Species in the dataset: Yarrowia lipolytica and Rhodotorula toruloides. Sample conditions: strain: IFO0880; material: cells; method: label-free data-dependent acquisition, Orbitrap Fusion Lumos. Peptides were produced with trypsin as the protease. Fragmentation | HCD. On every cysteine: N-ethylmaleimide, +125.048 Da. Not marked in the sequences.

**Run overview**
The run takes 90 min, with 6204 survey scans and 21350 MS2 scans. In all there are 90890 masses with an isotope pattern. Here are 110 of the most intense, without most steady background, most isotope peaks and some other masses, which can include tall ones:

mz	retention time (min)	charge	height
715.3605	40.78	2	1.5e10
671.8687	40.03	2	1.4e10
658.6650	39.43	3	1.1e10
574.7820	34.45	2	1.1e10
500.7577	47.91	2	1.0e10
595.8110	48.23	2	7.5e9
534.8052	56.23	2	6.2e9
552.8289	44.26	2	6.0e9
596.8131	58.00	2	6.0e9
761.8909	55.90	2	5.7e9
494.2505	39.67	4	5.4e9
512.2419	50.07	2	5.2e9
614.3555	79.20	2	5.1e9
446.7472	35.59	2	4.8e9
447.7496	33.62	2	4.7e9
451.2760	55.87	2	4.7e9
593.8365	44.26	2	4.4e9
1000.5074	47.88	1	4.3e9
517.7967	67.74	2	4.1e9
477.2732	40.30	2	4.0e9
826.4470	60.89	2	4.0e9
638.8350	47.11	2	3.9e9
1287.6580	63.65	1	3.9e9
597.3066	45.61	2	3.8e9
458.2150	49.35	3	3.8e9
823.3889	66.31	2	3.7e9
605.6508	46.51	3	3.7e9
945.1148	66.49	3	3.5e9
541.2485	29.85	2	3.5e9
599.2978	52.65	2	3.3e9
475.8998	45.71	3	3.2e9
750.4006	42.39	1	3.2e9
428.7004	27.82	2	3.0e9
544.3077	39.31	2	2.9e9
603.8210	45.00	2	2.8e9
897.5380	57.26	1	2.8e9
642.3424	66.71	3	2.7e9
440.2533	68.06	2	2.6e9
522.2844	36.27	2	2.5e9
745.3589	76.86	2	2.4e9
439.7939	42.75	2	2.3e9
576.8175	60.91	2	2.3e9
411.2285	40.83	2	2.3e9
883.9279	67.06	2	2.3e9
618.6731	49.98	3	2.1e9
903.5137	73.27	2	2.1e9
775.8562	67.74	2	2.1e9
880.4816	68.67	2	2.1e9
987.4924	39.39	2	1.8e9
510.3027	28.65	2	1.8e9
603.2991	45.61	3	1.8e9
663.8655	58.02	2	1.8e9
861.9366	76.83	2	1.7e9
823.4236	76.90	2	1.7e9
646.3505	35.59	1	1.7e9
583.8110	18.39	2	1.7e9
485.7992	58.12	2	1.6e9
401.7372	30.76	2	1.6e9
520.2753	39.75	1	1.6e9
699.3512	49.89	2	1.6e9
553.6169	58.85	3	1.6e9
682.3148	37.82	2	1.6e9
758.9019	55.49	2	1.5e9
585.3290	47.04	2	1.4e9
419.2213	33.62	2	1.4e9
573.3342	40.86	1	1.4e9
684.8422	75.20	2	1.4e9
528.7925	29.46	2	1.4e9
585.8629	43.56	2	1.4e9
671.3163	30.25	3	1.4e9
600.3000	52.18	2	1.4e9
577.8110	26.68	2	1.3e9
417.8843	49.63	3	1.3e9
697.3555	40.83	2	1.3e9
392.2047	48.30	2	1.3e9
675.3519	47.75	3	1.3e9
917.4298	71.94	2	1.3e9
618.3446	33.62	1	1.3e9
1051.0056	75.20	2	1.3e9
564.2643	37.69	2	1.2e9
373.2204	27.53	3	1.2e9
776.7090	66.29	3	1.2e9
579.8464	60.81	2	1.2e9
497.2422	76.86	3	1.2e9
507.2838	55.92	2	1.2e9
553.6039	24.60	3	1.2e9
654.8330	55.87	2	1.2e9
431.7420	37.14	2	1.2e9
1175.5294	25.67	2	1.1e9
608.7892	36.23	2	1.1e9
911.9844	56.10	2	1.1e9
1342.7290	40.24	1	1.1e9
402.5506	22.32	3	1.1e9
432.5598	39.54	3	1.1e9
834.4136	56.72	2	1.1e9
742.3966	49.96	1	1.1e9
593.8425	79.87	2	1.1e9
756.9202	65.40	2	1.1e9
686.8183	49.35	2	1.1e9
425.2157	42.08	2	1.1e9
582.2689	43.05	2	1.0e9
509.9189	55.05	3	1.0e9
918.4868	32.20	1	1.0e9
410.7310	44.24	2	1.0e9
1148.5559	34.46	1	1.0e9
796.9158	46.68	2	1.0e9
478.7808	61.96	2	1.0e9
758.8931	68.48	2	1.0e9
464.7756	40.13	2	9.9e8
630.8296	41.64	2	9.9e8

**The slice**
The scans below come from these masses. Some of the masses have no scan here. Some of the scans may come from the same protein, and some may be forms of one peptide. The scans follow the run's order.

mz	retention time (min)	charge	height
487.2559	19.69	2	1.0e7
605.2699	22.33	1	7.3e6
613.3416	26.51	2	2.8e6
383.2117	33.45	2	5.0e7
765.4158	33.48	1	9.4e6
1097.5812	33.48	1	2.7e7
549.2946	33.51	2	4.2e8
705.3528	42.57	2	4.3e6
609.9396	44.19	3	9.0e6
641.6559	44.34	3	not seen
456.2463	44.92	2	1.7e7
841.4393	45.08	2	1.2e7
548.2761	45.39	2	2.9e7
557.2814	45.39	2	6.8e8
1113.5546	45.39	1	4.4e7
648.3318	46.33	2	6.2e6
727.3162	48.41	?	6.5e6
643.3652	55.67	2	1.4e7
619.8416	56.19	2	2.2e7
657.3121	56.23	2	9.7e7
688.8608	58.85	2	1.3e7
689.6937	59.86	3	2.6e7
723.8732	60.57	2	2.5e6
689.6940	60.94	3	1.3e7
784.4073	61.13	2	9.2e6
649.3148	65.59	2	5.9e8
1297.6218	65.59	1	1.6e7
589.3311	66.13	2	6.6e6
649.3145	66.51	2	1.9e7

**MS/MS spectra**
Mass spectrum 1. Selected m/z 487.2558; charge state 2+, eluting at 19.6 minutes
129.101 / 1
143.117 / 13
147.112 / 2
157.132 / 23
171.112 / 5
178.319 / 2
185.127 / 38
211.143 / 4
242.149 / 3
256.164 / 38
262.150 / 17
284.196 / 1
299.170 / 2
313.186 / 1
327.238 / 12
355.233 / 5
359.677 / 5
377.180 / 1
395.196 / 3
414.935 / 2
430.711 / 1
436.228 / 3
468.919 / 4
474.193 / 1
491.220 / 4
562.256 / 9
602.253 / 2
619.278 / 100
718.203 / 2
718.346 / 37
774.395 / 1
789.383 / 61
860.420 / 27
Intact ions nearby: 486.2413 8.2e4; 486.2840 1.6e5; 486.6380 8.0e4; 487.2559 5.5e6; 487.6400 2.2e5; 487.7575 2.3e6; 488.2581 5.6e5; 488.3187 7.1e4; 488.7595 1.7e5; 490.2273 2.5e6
Best match: IAAVGANDSR
Chance of being right: 99%
Alternative assignments: none in contention
Assignments: internal-AV-CO (143.117), a2 (157.132), internal-AV (171.112), b2 (185.127), internal-AAV (242.149), b3 (256.164), y2 (262.150), internal-AAVG (299.170), a4 (327.238), b4 (355.233), y7++ (359.677), y3 (377.180), y8++ (395.196), y9++ (430.711), y4-NH3 (474.193), y4 (491.220), y5 (562.256), y6-NH3 (602.253), y6 (619.278), y7 (718.346), y8 (789.383), y9 (860.420)

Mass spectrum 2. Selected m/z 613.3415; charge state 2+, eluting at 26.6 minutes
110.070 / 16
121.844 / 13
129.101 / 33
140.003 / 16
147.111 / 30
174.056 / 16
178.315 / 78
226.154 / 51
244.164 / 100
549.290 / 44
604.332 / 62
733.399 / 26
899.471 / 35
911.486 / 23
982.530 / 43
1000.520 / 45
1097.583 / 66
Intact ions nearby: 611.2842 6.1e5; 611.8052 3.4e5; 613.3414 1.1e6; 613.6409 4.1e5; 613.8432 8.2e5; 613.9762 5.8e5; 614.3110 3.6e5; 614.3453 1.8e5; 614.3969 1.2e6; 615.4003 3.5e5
Best match: KPTAEELAAAPK
Chance of being right: 99%
Alternative assignments: none in contention
Assignments: y1-H2O (129.101), y1 (147.111), b2 (226.154), y2 (244.164), y11++ (549.290), prec-H2O++ (604.332), y9 (899.471), b9 (911.486), b10 (982.530), y10 (1000.520), y11 (1097.583)

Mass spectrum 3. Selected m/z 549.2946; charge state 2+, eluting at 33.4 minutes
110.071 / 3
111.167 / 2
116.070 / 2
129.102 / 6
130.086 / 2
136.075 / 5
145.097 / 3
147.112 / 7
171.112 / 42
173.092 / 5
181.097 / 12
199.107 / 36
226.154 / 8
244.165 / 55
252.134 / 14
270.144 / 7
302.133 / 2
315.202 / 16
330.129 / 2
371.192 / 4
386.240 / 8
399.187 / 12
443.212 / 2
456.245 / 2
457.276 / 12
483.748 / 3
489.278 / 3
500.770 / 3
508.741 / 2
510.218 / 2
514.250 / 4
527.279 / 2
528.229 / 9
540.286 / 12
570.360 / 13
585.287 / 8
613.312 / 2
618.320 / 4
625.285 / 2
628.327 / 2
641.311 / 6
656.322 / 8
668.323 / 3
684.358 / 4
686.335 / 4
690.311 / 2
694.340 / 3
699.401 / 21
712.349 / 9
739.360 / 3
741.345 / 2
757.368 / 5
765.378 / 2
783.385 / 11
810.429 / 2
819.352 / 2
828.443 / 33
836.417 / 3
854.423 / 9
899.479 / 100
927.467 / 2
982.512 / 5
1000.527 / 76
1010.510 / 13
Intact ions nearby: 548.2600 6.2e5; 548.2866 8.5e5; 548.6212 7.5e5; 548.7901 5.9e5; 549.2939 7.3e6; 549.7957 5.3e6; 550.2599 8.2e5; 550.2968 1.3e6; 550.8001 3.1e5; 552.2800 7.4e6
Relative to scan 2, this peptide measures about 128.09 Da lighter. Recurring here: scan 2's y1, y2, y9 and y10. Shifted by that mass: scan 2's b9 to 783.385 (b8 here), b10 to 854.423 (b9 here).
Best match: PTAEELAAAPK
Chance of being right: 99%
Alternative assignments: none in contention
Assignments: y1-H2O (129.102), y1-NH3 (130.086), internal-TA-CO (145.097), y1 (147.112), a2 (171.112), internal-TA (173.092), b2-H2O (181.097), b2 (199.107), y2-H2O (226.154), y2 (244.165), b3-H2O (252.134), b3 (270.144), internal-TAE (302.133), y3 (315.202), internal-AEE (330.129), a4 (371.192), y4 (386.240), b4 (399.187), internal-AEEL (443.212), y5 (457.276), y10++ (500.770), b5-H2O (510.218), b5 (528.229), prec-H2O++ (540.286), y6 (570.360), b6 (641.311), a7 (684.358), b7-H2O (694.340), y7 (699.401), b7 (712.349), b8-H2O (765.378), b8 (783.385), y8-H2O (810.429), y8 (828.443), b9-H2O (836.417), b9 (854.423), y9 (899.479), y10-H2O (982.512), y10 (1000.527)

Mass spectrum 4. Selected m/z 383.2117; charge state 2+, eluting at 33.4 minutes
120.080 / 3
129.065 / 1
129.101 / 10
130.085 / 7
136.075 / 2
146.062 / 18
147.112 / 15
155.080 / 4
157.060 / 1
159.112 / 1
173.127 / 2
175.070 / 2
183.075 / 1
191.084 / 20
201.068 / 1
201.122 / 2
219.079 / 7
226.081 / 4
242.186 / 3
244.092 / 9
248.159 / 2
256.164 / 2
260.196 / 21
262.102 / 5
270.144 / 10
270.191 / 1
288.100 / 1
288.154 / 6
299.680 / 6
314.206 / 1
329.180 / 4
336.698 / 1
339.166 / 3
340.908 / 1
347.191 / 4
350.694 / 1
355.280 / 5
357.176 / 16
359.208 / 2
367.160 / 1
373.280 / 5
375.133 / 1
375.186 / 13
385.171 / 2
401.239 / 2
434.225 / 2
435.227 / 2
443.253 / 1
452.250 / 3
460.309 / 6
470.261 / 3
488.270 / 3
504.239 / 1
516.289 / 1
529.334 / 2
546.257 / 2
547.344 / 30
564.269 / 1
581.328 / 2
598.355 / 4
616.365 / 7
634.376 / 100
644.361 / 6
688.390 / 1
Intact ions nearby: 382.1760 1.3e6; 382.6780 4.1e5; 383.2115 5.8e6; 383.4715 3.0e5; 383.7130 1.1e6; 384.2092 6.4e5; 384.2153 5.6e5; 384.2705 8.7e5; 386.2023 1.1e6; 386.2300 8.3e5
Best match: MSSSLLK
Chance of being right: 98%
Alternative assignments: none in contention
Assignments: y1-H2O (129.101), y1-NH3 (130.085), y1 (147.112), internal-SS-H2O (157.060), internal-SL-CO (173.127), internal-SS (175.070), a2 (191.084), b2-H2O (201.068), internal-SL (201.122), b2 (219.079), y2-H2O (242.186), internal-SSS-H2O (244.092), y2 (260.196), internal-SSS (262.102), internal-SSL-H2O (270.144), b3-H2O (288.100), internal-SSL (288.154), internal-SLL (314.206), y3 (373.280), b4-H2O (375.133), internal-SSSL (375.186), internal-SSLL (401.239), y4 (460.309), y5-H2O (529.334), y5 (547.344), y6-H2O (616.365), y6 (634.376)

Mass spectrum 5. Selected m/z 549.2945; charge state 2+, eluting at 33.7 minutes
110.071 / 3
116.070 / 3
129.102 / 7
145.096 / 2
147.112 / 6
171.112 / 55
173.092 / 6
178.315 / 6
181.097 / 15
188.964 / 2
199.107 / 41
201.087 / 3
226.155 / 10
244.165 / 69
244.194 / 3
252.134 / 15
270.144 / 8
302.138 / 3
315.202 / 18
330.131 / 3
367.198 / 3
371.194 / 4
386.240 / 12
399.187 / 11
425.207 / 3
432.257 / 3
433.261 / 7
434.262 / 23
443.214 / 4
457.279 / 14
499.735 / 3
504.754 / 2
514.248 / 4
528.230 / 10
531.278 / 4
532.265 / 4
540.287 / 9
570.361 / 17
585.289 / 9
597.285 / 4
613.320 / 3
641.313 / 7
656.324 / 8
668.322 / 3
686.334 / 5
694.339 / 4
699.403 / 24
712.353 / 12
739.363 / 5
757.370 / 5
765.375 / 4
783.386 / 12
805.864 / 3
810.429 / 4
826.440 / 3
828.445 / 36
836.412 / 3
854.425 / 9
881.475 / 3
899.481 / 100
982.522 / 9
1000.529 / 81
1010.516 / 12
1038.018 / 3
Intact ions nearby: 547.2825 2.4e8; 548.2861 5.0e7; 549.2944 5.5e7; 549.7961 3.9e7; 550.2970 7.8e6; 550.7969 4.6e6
The same precursor as scan 3 and at about the same time. Shared peaks include scan 3's y3, y4, y5, y6, y7, y8, y9 and y10.
Best match: PTAEELAAAPK
Chance of being right: 99%
Alternative assignments: none in contention
Assignments: y1-H2O (129.102), internal-TA-CO (145.096), y1 (147.112), a2 (171.112), internal-TA (173.092), b2-H2O (181.097), b2 (199.107), internal-AE (201.087), y2-H2O (226.155), y2 (244.165), b3-H2O (252.134), b3 (270.144), y3 (315.202), internal-AEE (330.131), a4 (371.194), y4 (386.240), b4 (399.187), internal-AEEL (443.214), y5 (457.279), b5 (528.230), prec-H2O++ (540.287), y6 (570.361), a6 (613.320), b6 (641.313), b7-H2O (694.339), y7 (699.403), b7 (712.353), b8-H2O (765.375), b8 (783.386), y8-H2O (810.429), y8 (828.445), b9-H2O (836.412), b9 (854.425), y9-H2O (881.475), y9 (899.481), y10-H2O (982.522), y10 (1000.529)

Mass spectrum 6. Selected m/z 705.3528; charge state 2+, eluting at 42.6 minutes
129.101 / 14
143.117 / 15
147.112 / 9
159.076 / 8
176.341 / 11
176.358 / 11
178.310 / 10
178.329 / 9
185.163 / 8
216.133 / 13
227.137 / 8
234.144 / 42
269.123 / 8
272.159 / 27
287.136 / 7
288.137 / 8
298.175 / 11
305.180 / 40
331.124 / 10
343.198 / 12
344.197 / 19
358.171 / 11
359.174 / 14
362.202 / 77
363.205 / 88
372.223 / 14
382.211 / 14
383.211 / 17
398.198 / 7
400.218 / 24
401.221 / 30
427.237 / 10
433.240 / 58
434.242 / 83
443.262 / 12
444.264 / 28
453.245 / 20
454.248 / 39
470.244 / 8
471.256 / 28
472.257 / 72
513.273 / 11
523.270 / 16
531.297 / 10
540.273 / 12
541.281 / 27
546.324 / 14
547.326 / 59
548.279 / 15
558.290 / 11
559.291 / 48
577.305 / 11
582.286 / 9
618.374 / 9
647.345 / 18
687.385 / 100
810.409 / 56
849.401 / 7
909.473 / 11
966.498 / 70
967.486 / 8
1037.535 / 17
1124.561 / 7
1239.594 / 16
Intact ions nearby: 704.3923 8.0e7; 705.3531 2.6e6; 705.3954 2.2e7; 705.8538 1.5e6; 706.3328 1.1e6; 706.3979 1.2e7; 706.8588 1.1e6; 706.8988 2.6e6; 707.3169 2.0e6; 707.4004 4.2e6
Best match: GIDSAGVYVNASTR
Chance of being right: 99%
Alternative assignments: none in contention
Assignments: a2 (143.117), internal-DSAG (331.124), y4 (434.242), y5 (548.279), b7-H2O (582.286), y6 (647.345), y7 (810.409), y8 (909.473), y9 (966.498), y10 (1037.535), y11 (1124.561), y12 (1239.594)

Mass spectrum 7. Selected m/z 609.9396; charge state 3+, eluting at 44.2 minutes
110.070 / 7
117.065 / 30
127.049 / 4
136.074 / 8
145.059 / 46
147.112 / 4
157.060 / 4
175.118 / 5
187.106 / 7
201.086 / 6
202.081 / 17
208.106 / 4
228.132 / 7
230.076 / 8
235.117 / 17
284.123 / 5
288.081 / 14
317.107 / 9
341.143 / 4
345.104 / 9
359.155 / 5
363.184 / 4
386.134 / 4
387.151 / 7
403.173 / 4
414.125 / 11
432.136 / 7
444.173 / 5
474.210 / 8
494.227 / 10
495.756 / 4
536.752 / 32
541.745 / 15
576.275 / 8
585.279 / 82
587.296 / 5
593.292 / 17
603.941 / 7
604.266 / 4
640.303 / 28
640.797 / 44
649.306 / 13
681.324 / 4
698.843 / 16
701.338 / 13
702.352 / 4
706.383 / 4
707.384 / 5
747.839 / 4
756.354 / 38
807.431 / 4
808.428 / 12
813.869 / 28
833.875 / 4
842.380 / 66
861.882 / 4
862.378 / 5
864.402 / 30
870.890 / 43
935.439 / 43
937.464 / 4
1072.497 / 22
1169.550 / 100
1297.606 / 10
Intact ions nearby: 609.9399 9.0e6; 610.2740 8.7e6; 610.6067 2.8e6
Best match: SGGDDVQPHAYNLACR
Chance of being right: 99%
Alternative assignments: none in contention
Assignments: imm. H (110.070), a2 (117.065), b2-H2O (127.049), imm. Y (136.074), b2 (145.059), y1 (175.118), b3 (202.081), internal-VQ (228.132), internal-GGD (230.076), internal-PH (235.117), internal-GDD (288.081), b4 (317.107), internal-GGDD (345.104), internal-GDDV (387.151), y2 (403.173), b5-H2O (414.125), b5 (432.136), y3 (474.210), y8++ (536.752), y9++ (585.279), y4 (587.296), prec-H2O+++ (603.941), prec-NH3+++ (604.266), y10-NH3++ (640.797), y10++ (649.306), y11++ (698.843), y5 (701.338), y12-NH3++ (747.839), y12++ (756.354), y13++ (813.869), y14++ (842.380), y15-H2O++ (861.882), y15-NH3++ (862.378), y6 (864.402), y15++ (870.890), y7 (935.439), y8 (1072.497), y9 (1169.550), y10 (1297.606)

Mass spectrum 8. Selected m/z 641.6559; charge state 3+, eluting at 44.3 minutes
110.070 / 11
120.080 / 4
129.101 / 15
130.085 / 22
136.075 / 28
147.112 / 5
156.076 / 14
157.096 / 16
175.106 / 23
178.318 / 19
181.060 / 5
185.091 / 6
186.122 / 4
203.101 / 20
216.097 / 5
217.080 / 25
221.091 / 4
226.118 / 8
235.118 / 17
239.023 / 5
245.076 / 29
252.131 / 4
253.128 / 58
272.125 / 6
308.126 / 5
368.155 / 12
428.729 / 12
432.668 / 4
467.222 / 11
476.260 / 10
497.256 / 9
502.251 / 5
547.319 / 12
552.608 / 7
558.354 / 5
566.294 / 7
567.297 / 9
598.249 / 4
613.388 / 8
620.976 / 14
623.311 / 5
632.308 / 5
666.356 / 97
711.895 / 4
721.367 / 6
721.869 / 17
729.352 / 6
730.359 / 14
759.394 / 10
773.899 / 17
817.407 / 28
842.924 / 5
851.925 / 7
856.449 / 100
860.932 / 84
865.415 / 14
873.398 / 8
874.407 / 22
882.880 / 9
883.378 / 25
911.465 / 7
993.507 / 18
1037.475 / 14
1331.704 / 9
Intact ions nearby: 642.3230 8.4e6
Best match: TTSSSQPQLHPPDLSATR
Chance of being right: 99%
Alternative assignments: none in contention
Assignments: imm. H (110.070), a2 (175.106), b2-H2O (185.091), b2 (203.101), internal-SQ (216.097), internal-QP (226.118), internal-HP (235.118), b3-H2O (272.125), y8++ (428.729), internal-PQLH (476.260), y9++ (497.256), y5 (547.319), y12++ (666.356), y13-NH3++ (721.869), y7 (759.394), y14++ (773.899), y15++ (817.407), y16-H2O++ (851.925), y8 (856.449), y16++ (860.932), y17++ (911.465), y9 (993.507), y12 (1331.704)

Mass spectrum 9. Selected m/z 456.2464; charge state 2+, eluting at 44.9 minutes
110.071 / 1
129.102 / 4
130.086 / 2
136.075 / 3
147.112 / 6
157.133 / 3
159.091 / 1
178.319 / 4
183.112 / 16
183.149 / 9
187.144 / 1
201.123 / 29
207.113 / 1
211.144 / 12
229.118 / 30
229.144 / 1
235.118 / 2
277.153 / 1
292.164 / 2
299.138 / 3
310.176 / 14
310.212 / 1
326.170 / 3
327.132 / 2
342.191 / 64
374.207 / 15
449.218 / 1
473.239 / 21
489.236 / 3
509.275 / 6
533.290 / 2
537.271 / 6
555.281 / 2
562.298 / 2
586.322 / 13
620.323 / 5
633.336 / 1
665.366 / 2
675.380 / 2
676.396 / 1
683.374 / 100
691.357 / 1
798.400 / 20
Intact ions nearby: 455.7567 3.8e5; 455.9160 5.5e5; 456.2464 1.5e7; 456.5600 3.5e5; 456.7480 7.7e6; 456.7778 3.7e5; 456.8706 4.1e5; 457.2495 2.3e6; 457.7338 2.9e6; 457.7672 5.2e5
Best match: IDPLYYK
Chance of being right: 99%
Alternative assignments: none in contention
Assignments: y1-H2O (129.102), y1-NH3 (130.086), imm. Y (136.075), y1 (147.112), internal-PL-CO (183.149), a2 (201.123), internal-PL (211.144), b2 (229.118), internal-LY (277.153), y2-H2O (292.164), internal-YY-CO (299.138), y2 (310.176), b3 (326.170), internal-YY (327.132), y5++ (342.191), internal-PLY (374.207), y3 (473.239), internal-DPLY (489.236), internal-PLYY (537.271), y4 (586.322), y5 (683.374), y6 (798.400)

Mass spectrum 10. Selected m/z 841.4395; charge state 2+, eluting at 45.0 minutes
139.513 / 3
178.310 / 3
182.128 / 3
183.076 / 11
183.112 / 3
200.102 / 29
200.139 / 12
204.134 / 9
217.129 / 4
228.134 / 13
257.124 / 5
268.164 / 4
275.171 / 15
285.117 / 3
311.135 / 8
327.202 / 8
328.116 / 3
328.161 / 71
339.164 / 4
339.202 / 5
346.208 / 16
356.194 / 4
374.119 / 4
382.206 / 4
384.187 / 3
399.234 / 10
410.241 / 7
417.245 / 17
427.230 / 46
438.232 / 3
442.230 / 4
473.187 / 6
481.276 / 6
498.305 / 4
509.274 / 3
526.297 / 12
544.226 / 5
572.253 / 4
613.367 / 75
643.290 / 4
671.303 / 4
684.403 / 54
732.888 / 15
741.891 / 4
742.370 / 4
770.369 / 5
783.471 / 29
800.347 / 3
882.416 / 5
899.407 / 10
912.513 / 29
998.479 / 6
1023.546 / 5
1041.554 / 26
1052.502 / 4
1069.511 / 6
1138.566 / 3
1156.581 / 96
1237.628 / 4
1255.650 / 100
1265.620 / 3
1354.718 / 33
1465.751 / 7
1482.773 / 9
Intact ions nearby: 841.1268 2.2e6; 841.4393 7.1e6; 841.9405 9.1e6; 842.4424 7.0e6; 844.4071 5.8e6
Best match: AQQVVDEQ(+0.98)VAPVAAAGK
Chance of being right: 99%
Alternative assignments: none in contention
Assignments: b2-NH3 (183.076), b2 (200.102), internal-QV-CO (200.139), y2 (204.134), internal-QV (228.134), internal-QQ (257.124), internal-VAP (268.164), y3 (275.171), b3-NH3 (311.135), internal-QVV (327.202), b3 (328.161), internal-APVA (339.202), y4 (346.208), internal-QQV (356.194), internal-DEQ(+0.98) (374.119), a4 (399.234), internal-PVAAA (410.241), y5 (417.245), b4 (427.230), internal-QVVD (442.230), internal-VDEQ(+0.98) (473.187), a5 (498.305), b5-NH3 (509.274), b5 (526.297), y7 (613.367), y8 (684.403), y15-H2O++ (732.888), y15++ (741.891), a7 (742.370), b7 (770.369), y9 (783.471), b8 (899.407), y10 (912.513), b9 (998.479), y11-H2O (1023.546), y11 (1041.554), b10 (1069.511), y12-H2O (1138.566), y12 (1156.581), y13 (1255.650), y14 (1354.718), y15-NH3 (1465.751), y15 (1482.773)

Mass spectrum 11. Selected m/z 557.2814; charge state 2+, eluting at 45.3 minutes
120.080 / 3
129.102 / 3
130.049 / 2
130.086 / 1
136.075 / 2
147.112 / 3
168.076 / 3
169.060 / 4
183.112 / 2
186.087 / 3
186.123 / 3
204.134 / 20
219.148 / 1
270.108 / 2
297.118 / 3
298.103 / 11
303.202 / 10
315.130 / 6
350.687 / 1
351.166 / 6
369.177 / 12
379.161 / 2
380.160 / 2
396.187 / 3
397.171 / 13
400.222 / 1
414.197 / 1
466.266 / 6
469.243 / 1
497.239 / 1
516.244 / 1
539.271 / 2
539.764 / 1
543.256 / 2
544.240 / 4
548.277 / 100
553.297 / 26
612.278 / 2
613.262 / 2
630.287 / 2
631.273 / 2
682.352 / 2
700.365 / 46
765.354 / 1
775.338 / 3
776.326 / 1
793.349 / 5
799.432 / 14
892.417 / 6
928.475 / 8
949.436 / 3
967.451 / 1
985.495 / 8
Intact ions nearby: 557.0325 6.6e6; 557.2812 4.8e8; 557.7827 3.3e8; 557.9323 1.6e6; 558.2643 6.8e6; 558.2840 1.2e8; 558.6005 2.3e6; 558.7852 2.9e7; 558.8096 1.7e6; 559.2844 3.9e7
Best match: QGEVFSYVGK
Chance of being right: 99%
Alternative assignments: none in contention
Assignments: imm. F (120.080), y1-H2O (129.102), y1-NH3 (130.086), imm. Y (136.075), y1 (147.112), b2-H2O (168.076), b2-NH3 (169.060), b2 (186.087), y2-H2O (186.123), y2 (204.134), b3-H2O (297.118), b3-NH3 (298.103), y3 (303.202), b3 (315.130), y6++ (350.687), b4-H2O (396.187), b4-NH3 (397.171), y7++ (400.222), b4 (414.197), y4 (466.266), internal-VFSY (497.239), b5-H2O (543.256), b5-NH3 (544.240), prec-H2O++ (548.277), y5 (553.297), b6-H2O (630.287), b6-NH3 (631.273), y6-H2O (682.352), y6 (700.365), b7-H2O (793.349), y7 (799.432), b8-H2O (892.417), y8 (928.475), b9-H2O (949.436), b9 (967.451), y9 (985.495)

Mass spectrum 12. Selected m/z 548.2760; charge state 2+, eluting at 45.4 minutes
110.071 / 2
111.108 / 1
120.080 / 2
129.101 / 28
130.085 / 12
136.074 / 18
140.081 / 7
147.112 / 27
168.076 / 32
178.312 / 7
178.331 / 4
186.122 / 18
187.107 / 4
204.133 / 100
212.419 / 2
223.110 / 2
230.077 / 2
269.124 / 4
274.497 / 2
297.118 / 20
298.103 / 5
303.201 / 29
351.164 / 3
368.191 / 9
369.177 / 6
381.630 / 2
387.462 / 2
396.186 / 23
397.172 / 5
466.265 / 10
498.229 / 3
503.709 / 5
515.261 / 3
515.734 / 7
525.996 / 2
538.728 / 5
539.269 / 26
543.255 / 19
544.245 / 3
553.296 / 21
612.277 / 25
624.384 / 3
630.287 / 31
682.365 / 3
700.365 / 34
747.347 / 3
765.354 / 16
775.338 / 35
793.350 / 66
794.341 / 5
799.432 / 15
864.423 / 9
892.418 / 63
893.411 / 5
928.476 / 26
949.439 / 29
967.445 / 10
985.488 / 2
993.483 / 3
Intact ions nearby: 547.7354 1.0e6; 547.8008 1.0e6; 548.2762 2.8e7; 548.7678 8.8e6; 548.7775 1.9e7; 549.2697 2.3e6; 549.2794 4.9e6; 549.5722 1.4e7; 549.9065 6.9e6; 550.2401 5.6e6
Best match: not identified

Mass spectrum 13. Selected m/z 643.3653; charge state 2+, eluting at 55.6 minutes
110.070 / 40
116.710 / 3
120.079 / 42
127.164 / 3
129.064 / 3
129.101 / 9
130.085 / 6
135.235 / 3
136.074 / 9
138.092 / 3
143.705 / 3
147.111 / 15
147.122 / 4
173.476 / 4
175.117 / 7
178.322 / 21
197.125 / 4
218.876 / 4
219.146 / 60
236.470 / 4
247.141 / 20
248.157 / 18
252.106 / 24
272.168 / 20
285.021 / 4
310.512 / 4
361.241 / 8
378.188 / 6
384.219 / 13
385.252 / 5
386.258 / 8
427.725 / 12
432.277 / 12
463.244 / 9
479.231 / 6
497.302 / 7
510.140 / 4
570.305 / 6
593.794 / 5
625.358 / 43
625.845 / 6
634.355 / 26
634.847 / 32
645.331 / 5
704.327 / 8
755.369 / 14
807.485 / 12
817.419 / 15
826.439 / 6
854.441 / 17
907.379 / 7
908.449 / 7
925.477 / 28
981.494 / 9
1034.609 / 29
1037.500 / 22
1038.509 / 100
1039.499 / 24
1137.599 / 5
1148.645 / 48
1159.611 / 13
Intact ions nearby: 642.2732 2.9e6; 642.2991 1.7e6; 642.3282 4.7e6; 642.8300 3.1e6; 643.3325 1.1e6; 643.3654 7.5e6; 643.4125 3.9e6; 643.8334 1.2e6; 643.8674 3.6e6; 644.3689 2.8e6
Best match: HNNLYLVALTK
Chance of being right: 99%
Alternative assignments: none in contention
Assignments: imm. H (110.070), y1-H2O (129.101), y1-NH3 (130.085), imm. Y (136.074), y1 (147.111), y2 (248.157), b2 (252.106), y3 (361.241), b6++ (378.188), b7++ (427.725), y4 (432.277), b8++ (463.244), b4 (479.231), b10++ (570.305), prec-H2O++ (634.355), prec-NH3++ (634.847), b6 (755.369), y7 (807.485), b7 (854.441), b8-NH3 (908.449), b8 (925.477), y9 (1034.609), y10 (1148.645)

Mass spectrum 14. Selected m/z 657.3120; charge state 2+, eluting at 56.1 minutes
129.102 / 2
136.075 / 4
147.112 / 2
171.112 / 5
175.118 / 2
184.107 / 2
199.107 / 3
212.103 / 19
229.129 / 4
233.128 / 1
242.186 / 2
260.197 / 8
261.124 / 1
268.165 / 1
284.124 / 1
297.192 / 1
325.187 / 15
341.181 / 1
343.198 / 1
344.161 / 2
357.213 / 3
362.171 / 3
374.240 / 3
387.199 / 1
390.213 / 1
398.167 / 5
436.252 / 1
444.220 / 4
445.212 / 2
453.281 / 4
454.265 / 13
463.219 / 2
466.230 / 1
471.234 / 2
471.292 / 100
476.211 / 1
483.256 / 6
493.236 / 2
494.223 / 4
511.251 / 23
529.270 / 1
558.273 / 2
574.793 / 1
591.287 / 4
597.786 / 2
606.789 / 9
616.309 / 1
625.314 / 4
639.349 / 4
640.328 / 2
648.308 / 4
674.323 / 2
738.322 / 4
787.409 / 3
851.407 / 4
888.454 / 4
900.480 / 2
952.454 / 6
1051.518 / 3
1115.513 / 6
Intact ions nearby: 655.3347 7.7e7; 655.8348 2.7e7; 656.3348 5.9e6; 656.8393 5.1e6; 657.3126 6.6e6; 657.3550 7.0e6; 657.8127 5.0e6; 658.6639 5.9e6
Best match: TPYTLM(+15.99)FGPDR
Chance of being right: 99%
Alternative assignments: none in contention
Assignments: imm. Y (136.075), a2 (171.112), y1 (175.118), b2 (199.107), b3-H2O (344.161), b3 (362.171), y3 (387.199), y4 (444.220), b4-H2O (445.212), b4 (463.219), y10-CH4SO++ (574.793), y5 (591.287), y10-H2O++ (597.786), y10++ (606.789), prec-CH4SO++ (625.314), prec-H2O++ (648.308), y6-CH4SO (674.323), y6 (738.322), y7-CH4SO (787.409), y7 (851.407), y8-CH4SO (888.454), y8 (952.454), y9-CH4SO (1051.518), y9 (1115.513)

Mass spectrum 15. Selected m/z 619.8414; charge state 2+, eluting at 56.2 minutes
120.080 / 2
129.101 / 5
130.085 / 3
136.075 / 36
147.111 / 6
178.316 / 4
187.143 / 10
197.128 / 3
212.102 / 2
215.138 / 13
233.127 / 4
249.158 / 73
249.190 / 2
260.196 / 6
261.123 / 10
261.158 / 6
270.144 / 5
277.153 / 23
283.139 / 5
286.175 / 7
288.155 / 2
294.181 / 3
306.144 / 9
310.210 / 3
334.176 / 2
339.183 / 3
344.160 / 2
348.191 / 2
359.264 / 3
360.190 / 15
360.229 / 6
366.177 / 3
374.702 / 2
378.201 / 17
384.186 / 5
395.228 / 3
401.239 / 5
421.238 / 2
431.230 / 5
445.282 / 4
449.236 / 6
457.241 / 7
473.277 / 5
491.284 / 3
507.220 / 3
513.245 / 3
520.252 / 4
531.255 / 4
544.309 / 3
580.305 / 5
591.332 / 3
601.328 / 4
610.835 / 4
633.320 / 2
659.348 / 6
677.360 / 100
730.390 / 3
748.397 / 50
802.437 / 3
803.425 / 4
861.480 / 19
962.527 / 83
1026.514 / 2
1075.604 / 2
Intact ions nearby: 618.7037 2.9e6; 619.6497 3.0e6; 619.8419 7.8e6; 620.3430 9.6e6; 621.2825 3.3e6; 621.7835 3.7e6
Best match: YITLAPGQTFK
Chance of being right: 99%
Alternative assignments: none in contention
Assignments: imm. F (120.080), y1-H2O (129.101), y1-NH3 (130.085), imm. Y (136.075), y1 (147.111), internal-IT-CO (187.143), internal-IT-H2O (197.128), internal-IT (215.138), a2 (249.158), b2 (277.153), internal-PGQ (283.139), internal-TLA (286.175), y2 (294.181), y6++ (339.183), b3-H2O (360.190), y7++ (374.702), b3 (378.201), internal-PGQT (384.186), y3 (395.228), b4-H2O (473.277), b4 (491.284), internal-PGQTF (531.255), b5-H2O (544.309), y5 (580.305), prec-H2O++ (610.835), y6-H2O (659.348), y6 (677.360), y7-H2O (730.390), y7 (748.397), y8 (861.480), y9 (962.527), y10 (1075.604)

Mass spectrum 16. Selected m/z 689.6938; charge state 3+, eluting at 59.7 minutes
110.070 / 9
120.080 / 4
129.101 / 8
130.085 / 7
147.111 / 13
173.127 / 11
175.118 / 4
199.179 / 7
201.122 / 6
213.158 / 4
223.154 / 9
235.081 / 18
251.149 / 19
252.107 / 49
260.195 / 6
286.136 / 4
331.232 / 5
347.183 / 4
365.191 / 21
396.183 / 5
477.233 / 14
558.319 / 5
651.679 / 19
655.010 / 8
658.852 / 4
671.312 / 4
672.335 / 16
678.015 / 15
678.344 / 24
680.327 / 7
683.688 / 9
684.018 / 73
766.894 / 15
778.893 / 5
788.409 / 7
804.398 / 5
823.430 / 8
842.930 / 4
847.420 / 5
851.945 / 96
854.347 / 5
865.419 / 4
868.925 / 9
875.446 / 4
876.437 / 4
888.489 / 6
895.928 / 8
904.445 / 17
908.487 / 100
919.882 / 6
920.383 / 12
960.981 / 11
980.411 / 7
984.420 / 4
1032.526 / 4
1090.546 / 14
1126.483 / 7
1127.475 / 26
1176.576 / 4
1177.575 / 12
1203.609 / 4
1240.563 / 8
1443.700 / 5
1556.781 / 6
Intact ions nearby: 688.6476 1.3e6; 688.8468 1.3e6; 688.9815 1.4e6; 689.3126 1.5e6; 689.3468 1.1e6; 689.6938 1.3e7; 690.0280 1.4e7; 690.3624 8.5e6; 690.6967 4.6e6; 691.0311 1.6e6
Best match: NHLGLSELITERDEEALK
Chance of being right: 99%
Alternative assignments: none in contention
Assignments: imm. H (110.070), y1-H2O (129.101), y1-NH3 (130.085), y1 (147.111), internal-LS-CO (173.127), internal-LS (201.122), internal-HL-CO (223.154), b2-NH3 (235.081), internal-HL (251.149), b2 (252.107), y2 (260.195), y3 (331.232), b3-H2O (347.183), b3 (365.191), y17+++ (651.679), y11++ (658.852), prec-H2O+++ (683.688), prec-NH3+++ (684.018), y13++ (766.894), b14++ (804.398), y14++ (823.430), y15-H2O++ (842.930), b8-NH3 (847.420), y15++ (851.945), b15++ (868.925), b16-NH3++ (895.928), b16++ (904.445), y16++ (908.487), b17++ (960.981), y9 (1090.546), y10 (1203.609)

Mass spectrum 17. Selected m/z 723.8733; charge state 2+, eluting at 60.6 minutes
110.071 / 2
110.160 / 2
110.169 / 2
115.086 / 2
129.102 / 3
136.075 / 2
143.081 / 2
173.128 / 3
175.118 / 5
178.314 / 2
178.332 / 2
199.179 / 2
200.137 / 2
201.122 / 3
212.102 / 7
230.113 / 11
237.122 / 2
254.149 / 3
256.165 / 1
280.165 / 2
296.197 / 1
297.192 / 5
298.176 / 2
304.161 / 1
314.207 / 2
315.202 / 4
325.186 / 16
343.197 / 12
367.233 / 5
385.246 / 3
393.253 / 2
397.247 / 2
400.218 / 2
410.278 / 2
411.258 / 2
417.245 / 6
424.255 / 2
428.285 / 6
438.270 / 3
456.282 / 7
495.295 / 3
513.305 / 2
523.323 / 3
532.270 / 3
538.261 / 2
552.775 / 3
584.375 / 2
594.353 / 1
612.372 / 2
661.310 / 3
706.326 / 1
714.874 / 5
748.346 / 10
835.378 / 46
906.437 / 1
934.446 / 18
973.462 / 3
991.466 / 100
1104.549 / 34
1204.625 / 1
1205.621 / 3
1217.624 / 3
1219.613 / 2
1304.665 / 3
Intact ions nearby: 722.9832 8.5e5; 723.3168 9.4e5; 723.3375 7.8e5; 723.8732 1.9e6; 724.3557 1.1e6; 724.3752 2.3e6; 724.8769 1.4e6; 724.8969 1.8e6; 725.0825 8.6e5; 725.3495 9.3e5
Best match: AASLLGVSSEDLER
Chance of being right: 99%
Alternative assignments: none in contention
Assignments: a2 (115.086), b2 (143.081), internal-SL-CO (173.128), y1 (175.118), internal-SL (201.122), b3-H2O (212.102), b3 (230.113), internal-SLL-H2O (296.197), y2 (304.161), internal-SLL (314.207), a4 (315.202), b4-H2O (325.186), b4 (343.197), internal-ASLL (385.246), y3-NH3 (400.218), y3 (417.245), a5 (428.285), b5-H2O (438.270), b5 (456.282), b6-H2O (495.295), b6 (513.305), y4 (532.270), y10++ (552.775), a7 (584.375), b7-H2O (594.353), b7 (612.372), y5 (661.310), prec-H2O++ (714.874), y6 (748.346), y7 (835.378), y8 (934.446), y9-H2O (973.462), y9 (991.466), y10 (1104.549), y11 (1217.624), y12 (1304.665)

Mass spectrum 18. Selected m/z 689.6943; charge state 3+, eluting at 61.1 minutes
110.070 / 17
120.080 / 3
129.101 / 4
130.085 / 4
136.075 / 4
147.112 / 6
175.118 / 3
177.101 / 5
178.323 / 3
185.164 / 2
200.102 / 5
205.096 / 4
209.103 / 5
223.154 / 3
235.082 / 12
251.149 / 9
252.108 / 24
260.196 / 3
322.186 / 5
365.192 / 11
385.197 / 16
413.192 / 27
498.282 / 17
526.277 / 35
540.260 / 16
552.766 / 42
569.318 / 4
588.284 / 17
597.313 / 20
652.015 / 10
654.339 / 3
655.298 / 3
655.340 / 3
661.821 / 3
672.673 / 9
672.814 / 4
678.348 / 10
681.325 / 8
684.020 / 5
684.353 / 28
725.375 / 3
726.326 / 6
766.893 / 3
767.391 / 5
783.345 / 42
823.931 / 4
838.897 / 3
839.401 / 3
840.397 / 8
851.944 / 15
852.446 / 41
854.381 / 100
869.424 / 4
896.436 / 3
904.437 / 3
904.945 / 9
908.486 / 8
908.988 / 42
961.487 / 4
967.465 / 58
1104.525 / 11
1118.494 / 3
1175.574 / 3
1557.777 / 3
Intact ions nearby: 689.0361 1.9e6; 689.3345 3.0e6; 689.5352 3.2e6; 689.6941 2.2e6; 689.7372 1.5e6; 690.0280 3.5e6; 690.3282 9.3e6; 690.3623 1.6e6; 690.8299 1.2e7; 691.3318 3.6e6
Same precursor as scan 16. Shared peaks include scan 16's b2, b3, b16++, y1, y2, y13++, y15++ and y16++.
Best match: NHLGLSELITERDEEALK
Chance of being right: 90%
Alternative assignments: none in contention
Assignments: imm. H (110.070), y1-H2O (129.101), y1-NH3 (130.085), y1 (147.112), b2-NH3 (235.082), b2 (252.108), y2 (260.196), b3 (365.192), prec-NH3+++ (684.020), y13++ (766.893), y13++ isotope (767.391), y15++ (851.944), b16++ (904.437), y16++ (908.486)

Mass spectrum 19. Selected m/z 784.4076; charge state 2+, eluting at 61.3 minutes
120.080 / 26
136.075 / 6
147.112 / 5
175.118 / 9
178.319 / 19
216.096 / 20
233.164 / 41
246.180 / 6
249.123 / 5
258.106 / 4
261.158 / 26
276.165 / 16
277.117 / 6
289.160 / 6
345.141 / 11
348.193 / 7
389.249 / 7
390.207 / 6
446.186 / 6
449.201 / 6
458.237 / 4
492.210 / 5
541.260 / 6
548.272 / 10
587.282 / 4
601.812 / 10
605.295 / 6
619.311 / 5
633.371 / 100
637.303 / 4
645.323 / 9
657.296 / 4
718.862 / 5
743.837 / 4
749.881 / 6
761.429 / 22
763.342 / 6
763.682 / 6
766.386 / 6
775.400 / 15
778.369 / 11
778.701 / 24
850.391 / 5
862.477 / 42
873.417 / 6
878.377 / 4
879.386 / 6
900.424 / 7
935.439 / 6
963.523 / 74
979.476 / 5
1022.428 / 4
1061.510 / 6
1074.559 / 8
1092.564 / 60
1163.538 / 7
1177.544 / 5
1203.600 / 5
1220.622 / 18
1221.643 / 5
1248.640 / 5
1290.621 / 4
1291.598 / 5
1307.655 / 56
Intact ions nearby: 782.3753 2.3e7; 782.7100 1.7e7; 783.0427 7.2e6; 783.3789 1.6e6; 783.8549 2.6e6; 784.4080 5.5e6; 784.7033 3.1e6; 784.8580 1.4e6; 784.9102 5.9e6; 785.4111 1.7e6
Best match: LFSQETTQPFLTR
Chance of being right: 99%
Alternative assignments: none in contention
Assignments: imm. F (120.080), y1 (175.118), internal-SQ (216.096), a2 (233.164), internal-QE (258.106), b2 (261.158), y2 (276.165), internal-SQE (345.141), b3 (348.193), y3 (389.249), internal-SQET (446.186), b4-H2O (458.237), internal-FSQE (492.210), b5-H2O (587.282), y10-H2O++ (601.812), b5 (605.295), y5 (633.371), y11-H2O++ (645.323), y12-H2O++ (718.862), y6 (761.429), prec-H2O++ (775.400), y7 (862.477), b8 (935.439), y8 (963.523), y9-H2O (1074.559), y9 (1092.564), y10-NH3 (1203.600), y10 (1220.622), y11-NH3 (1290.621), y11 (1307.655)

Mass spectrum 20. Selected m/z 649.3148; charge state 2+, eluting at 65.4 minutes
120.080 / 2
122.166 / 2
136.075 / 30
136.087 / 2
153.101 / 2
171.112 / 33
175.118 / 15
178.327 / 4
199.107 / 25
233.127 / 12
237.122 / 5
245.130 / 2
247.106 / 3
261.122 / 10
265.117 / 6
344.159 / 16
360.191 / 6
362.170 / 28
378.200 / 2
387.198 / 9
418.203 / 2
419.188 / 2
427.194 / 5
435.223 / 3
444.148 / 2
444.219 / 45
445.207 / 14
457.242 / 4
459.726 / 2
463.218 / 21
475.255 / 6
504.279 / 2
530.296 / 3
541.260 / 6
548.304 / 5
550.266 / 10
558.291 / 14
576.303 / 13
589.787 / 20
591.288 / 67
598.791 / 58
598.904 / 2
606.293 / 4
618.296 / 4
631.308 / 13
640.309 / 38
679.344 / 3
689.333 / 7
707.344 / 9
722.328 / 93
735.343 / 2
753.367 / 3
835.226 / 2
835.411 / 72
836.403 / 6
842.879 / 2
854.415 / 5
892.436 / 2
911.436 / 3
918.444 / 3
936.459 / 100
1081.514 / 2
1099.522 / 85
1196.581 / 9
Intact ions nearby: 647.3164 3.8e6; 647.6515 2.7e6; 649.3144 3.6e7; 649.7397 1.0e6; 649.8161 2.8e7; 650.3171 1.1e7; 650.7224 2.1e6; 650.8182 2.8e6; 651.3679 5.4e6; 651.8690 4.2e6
Compared with scan 14, the neutral mass is about 15.99 Da lighter. Shared peaks include that scan's b2, b3, b4, y1, y3, y4 and y5. Moved by the same mass, divided by the ion's charge: that scan's y6 to 722.328, y7 to 835.411, y8 to 936.459, y9 to 1099.522, y10++ to 598.791.
Best match: TPYTLMFGPDR
Chance of being right: 99%
Alternative assignments: none in contention
Assignments: imm. F (120.080), imm. Y (136.075), a2 (171.112), y1 (175.118), b2 (199.107), internal-PY-CO (233.127), internal-YT-CO (237.122), internal-LM (245.130), internal-YT-H2O (247.106), internal-PY (261.122), internal-YT (265.117), b3-H2O (344.159), internal-YTL-H2O (360.191), b3 (362.170), internal-YTL (378.200), y3 (387.198), y4-NH3 (427.194), a4 (435.223), y4 (444.219), b4-H2O (445.207), y8-H2O++ (459.726), b4 (463.218), internal-PYTL (475.255), y9-H2O++ (541.260), a5 (548.304), y9++ (550.266), b5-H2O (558.291), b5 (576.303), y10-H2O++ (589.787), y5 (591.288), y10++ (598.791), internal-PYTLM (606.293), prec-H2O++ (640.309), a6 (679.344), b6-H2O (689.333), b6 (707.344), y6 (722.328), internal-PYTLMF (753.367), y7 (835.411), b7-H2O (836.403), b7 (854.415), b8 (911.436), y8-H2O (918.444), y8 (936.459), y9-H2O (1081.514), y9 (1099.522), y10 (1196.581)

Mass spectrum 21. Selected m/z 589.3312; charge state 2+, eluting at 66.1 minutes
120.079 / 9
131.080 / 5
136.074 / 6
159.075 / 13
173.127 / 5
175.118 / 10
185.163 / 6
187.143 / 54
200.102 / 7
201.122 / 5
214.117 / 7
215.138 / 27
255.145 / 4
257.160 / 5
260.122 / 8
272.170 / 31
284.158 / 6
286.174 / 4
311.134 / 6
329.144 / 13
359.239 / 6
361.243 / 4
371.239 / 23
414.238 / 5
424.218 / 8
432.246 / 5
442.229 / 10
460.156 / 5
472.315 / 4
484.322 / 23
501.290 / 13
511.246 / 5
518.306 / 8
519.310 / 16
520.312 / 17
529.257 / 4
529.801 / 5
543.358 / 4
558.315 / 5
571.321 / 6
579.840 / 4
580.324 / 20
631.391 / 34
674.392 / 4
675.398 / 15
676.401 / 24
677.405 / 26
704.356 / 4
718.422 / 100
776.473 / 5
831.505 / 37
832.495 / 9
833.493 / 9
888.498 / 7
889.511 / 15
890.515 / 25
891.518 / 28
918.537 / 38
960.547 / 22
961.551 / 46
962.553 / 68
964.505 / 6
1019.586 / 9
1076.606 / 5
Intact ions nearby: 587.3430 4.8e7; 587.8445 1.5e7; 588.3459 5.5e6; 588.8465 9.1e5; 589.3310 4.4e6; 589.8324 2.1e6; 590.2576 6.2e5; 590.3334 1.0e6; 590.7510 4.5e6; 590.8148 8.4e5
Best match: TGTSLSFIVPR
Chance of being right: 99%
Alternative assignments: none in contention
Assignments: imm. F (120.079), a2 (131.080), b2 (159.075), internal-SL-CO (173.127), y1 (175.118), internal-SL (201.122), y2-NH3 (255.145), b3 (260.122), y2 (272.170), b4-H2O (329.144), y3 (371.239), b5-H2O (442.229), y4 (484.322), y9-H2O++ (501.290), b6-H2O (529.257), y10-H2O++ (529.801), prec-H2O++ (580.324), y5 (631.391), y6 (718.422), y7 (831.505), y8 (918.537), y9 (1019.586), y10 (1076.606)

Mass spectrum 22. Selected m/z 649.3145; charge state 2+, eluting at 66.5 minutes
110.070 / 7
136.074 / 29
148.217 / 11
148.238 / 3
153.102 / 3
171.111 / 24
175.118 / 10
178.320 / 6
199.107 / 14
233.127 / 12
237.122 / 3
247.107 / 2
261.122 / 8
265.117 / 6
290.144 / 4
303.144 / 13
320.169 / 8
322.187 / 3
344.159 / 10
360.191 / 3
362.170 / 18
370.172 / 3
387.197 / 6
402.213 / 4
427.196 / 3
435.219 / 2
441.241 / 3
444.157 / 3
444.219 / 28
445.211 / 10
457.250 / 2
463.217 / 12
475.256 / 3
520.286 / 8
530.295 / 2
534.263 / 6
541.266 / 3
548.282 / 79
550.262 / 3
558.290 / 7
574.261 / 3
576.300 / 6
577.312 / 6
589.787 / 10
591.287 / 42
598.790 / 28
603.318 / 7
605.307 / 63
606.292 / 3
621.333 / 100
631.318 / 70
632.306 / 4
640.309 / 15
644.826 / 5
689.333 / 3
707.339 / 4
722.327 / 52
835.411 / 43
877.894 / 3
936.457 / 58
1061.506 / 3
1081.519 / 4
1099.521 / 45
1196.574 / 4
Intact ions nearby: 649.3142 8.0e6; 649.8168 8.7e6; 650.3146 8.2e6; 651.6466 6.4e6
Same precursor as scan 20. Recurring here: that scan's y5, y6, y7, y8, y9, y9++, y10 and y10++.
Best match: TPYTLMFGPDR
Chance of being right: 99%
Alternative assignments: none in contention
Assignments: imm. Y (136.074), a2 (171.111), y1 (175.118), b2 (199.107), internal-PY-CO (233.127), internal-YT-CO (237.122), internal-YT-H2O (247.107), internal-PY (261.122), internal-YT (265.117), y2 (290.144), b3-H2O (344.159), b3 (362.170), y3-NH3 (370.172), y3 (387.197), y4-NH3 (427.196), a4 (435.219), y4 (444.219), b4-H2O (445.211), b4 (463.217), internal-PYTL (475.256), y9++ (550.262), b5-H2O (558.290), y5-NH3 (574.261), b5 (576.300), y10-H2O++ (589.787), y5 (591.287), y10++ (598.790), internal-PYTLM (606.292), prec-H2O++ (640.309), b6-H2O (689.333), b6 (707.339), y6 (722.327), y7 (835.411), y8 (936.457), y9-H2O (1081.519), y9 (1099.521), y10 (1196.574)

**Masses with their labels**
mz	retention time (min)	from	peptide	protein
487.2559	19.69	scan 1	IAAVGANDSR	glutamate-5-semialdehyde dehydrogenase (A0A511KHQ6)
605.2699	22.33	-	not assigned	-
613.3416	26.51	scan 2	KPTAEELAAAPK	BY PROTMAP: gi|472580335|gb|EMS18145.1| nucleosome assembly protein 1-like 1 [Rhodosporidium toruloides NP11] gi|647398398|emb|CDR42257.1| RHTO0S06e11760g2_1 [Rhodosporidium toruloides] (A0A0K3CGQ9)
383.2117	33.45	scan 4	MSSSLLK	glutamate-5-semialdehyde dehydrogenase (A0A511KHQ6)
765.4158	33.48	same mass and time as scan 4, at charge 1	MSSSLLK	glutamate-5-semialdehyde dehydrogenase (A0A511KHQ6)
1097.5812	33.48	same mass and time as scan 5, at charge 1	PTAEELAAAPK	BY PROTMAP: gi|472580335|gb|EMS18145.1| nucleosome assembly protein 1-like 1 [Rhodosporidium toruloides NP11] gi|647398398|emb|CDR42257.1| RHTO0S06e11760g2_1 [Rhodosporidium toruloides] (A0A0K3CGQ9)
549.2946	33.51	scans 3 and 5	PTAEELAAAPK	BY PROTMAP: gi|472580335|gb|EMS18145.1| nucleosome assembly protein 1-like 1 [Rhodosporidium toruloides NP11] gi|647398398|emb|CDR42257.1| RHTO0S06e11760g2_1 [Rhodosporidium toruloides] (A0A0K3CGQ9)
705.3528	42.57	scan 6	GIDSAGVYVNASTR	glutamate-5-semialdehyde dehydrogenase (A0A511KHQ6)
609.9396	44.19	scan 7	SGGDDVQPHAYNLACR	chitin synthase (A0A0K3C723)
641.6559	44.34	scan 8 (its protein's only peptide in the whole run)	TTSSSQPQLHPPDLSATR	Alpha/Beta hydrolase fold (A0A0K3CP92) (rests on one peptide)
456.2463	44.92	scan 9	IDPLYYK	RING-type E3 ubiquitin transferase (A0A0K3CQK8)
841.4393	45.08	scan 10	AQQVVDEQ(+0.98)VAPVAAAGK	Calnexin (A0A061ALR8)
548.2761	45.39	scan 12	not assigned	-
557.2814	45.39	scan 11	QGEVFSYVGK	Calnexin (A0A061ALR8)
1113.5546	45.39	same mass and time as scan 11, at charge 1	QGEVFSYVGK	Calnexin (A0A061ALR8)
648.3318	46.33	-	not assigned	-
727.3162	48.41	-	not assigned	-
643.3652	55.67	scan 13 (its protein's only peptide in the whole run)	HNNLYLVALTK	RHTO0S01e05116g1_1 (A0A061ADQ5) (rests on one peptide)
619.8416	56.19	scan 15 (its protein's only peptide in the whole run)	YITLAPGQTFK	Uncharacterized protein (A0A2T0ACH6) (rests on one peptide)
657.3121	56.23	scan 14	TPYTLM(+15.99)FGPDR	Calnexin (A0A061ALR8)
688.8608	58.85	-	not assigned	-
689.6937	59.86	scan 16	NHLGLSELITERDEEALK	BY PROTMAP: gi|472580335|gb|EMS18145.1| nucleosome assembly protein 1-like 1 [Rhodosporidium toruloides NP11] gi|647398398|emb|CDR42257.1| RHTO0S06e11760g2_1 [Rhodosporidium toruloides] (A0A0K3CGQ9)
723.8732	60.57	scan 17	AASLLGVSSEDLER	chitin synthase (A0A0K3C723)
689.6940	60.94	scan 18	NHLGLSELITERDEEALK	BY PROTMAP: gi|472580335|gb|EMS18145.1| nucleosome assembly protein 1-like 1 [Rhodosporidium toruloides NP11] gi|647398398|emb|CDR42257.1| RHTO0S06e11760g2_1 [Rhodosporidium toruloides] (A0A0K3CGQ9)
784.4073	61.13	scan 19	LFSQETTQPFLTR	RING-type E3 ubiquitin transferase (A0A0K3CQK8)
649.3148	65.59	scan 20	TPYTLMFGPDR	Calnexin (A0A061ALR8)
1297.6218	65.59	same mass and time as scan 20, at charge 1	TPYTLMFGPDR	Calnexin (A0A061ALR8)
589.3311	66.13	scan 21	TGTSLSFIVPR	glutamate-5-semialdehyde dehydrogenase (A0A511KHQ6)
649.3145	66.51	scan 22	TPYTLMFGPDR	Calnexin (A0A061ALR8)

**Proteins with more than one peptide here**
- Scans 1, 4, 6 and 21: 4 peptides of glutamate-5-semialdehyde dehydrogenase (Rt10032_c06g3001, A0A511KHQ6). These scans cover residues 720-730, 854-863, 956-962 and 1263-1276 of its 1348 residues.
- Scans 2, 3, 5, 16 and 18: 3 peptides of BY PROTMAP: gi|472580335|gb|EMS18145.1| nucleosome assembly protein 1-like 1 [Rhodosporidium toruloides NP11] gi|647398398|emb|CDR42257.1| RHTO0S06e11760g2_1 [Rhodosporidium toruloides] (FGENESH: predicted gene_3.653, A0A0K3CGQ9). These scans cover residues 191-202 and 214-231 of its 436 residues.
- Scans 7 and 17: 2 peptides of chitin synthase (FGENESH: predicted gene_1.126, A0A0K3C723). These scans cover residues 90-105 and 332-345 of its 2063 residues.
- Scans 9 and 19: 2 peptides of RING-type E3 ubiquitin transferase (FGENESH: predicted gene_14.171, A0A0K3CQK8). These scans cover residues 502-508 and 895-907 of its 1112 residues.
- Scans 10, 11, 14, 20 and 22: 3 peptides of Calnexin (RHTO0S_03e09692g, A0A061ALR8). These scans cover residues 57-66, 148-158 and 536-552 of its 582 residues.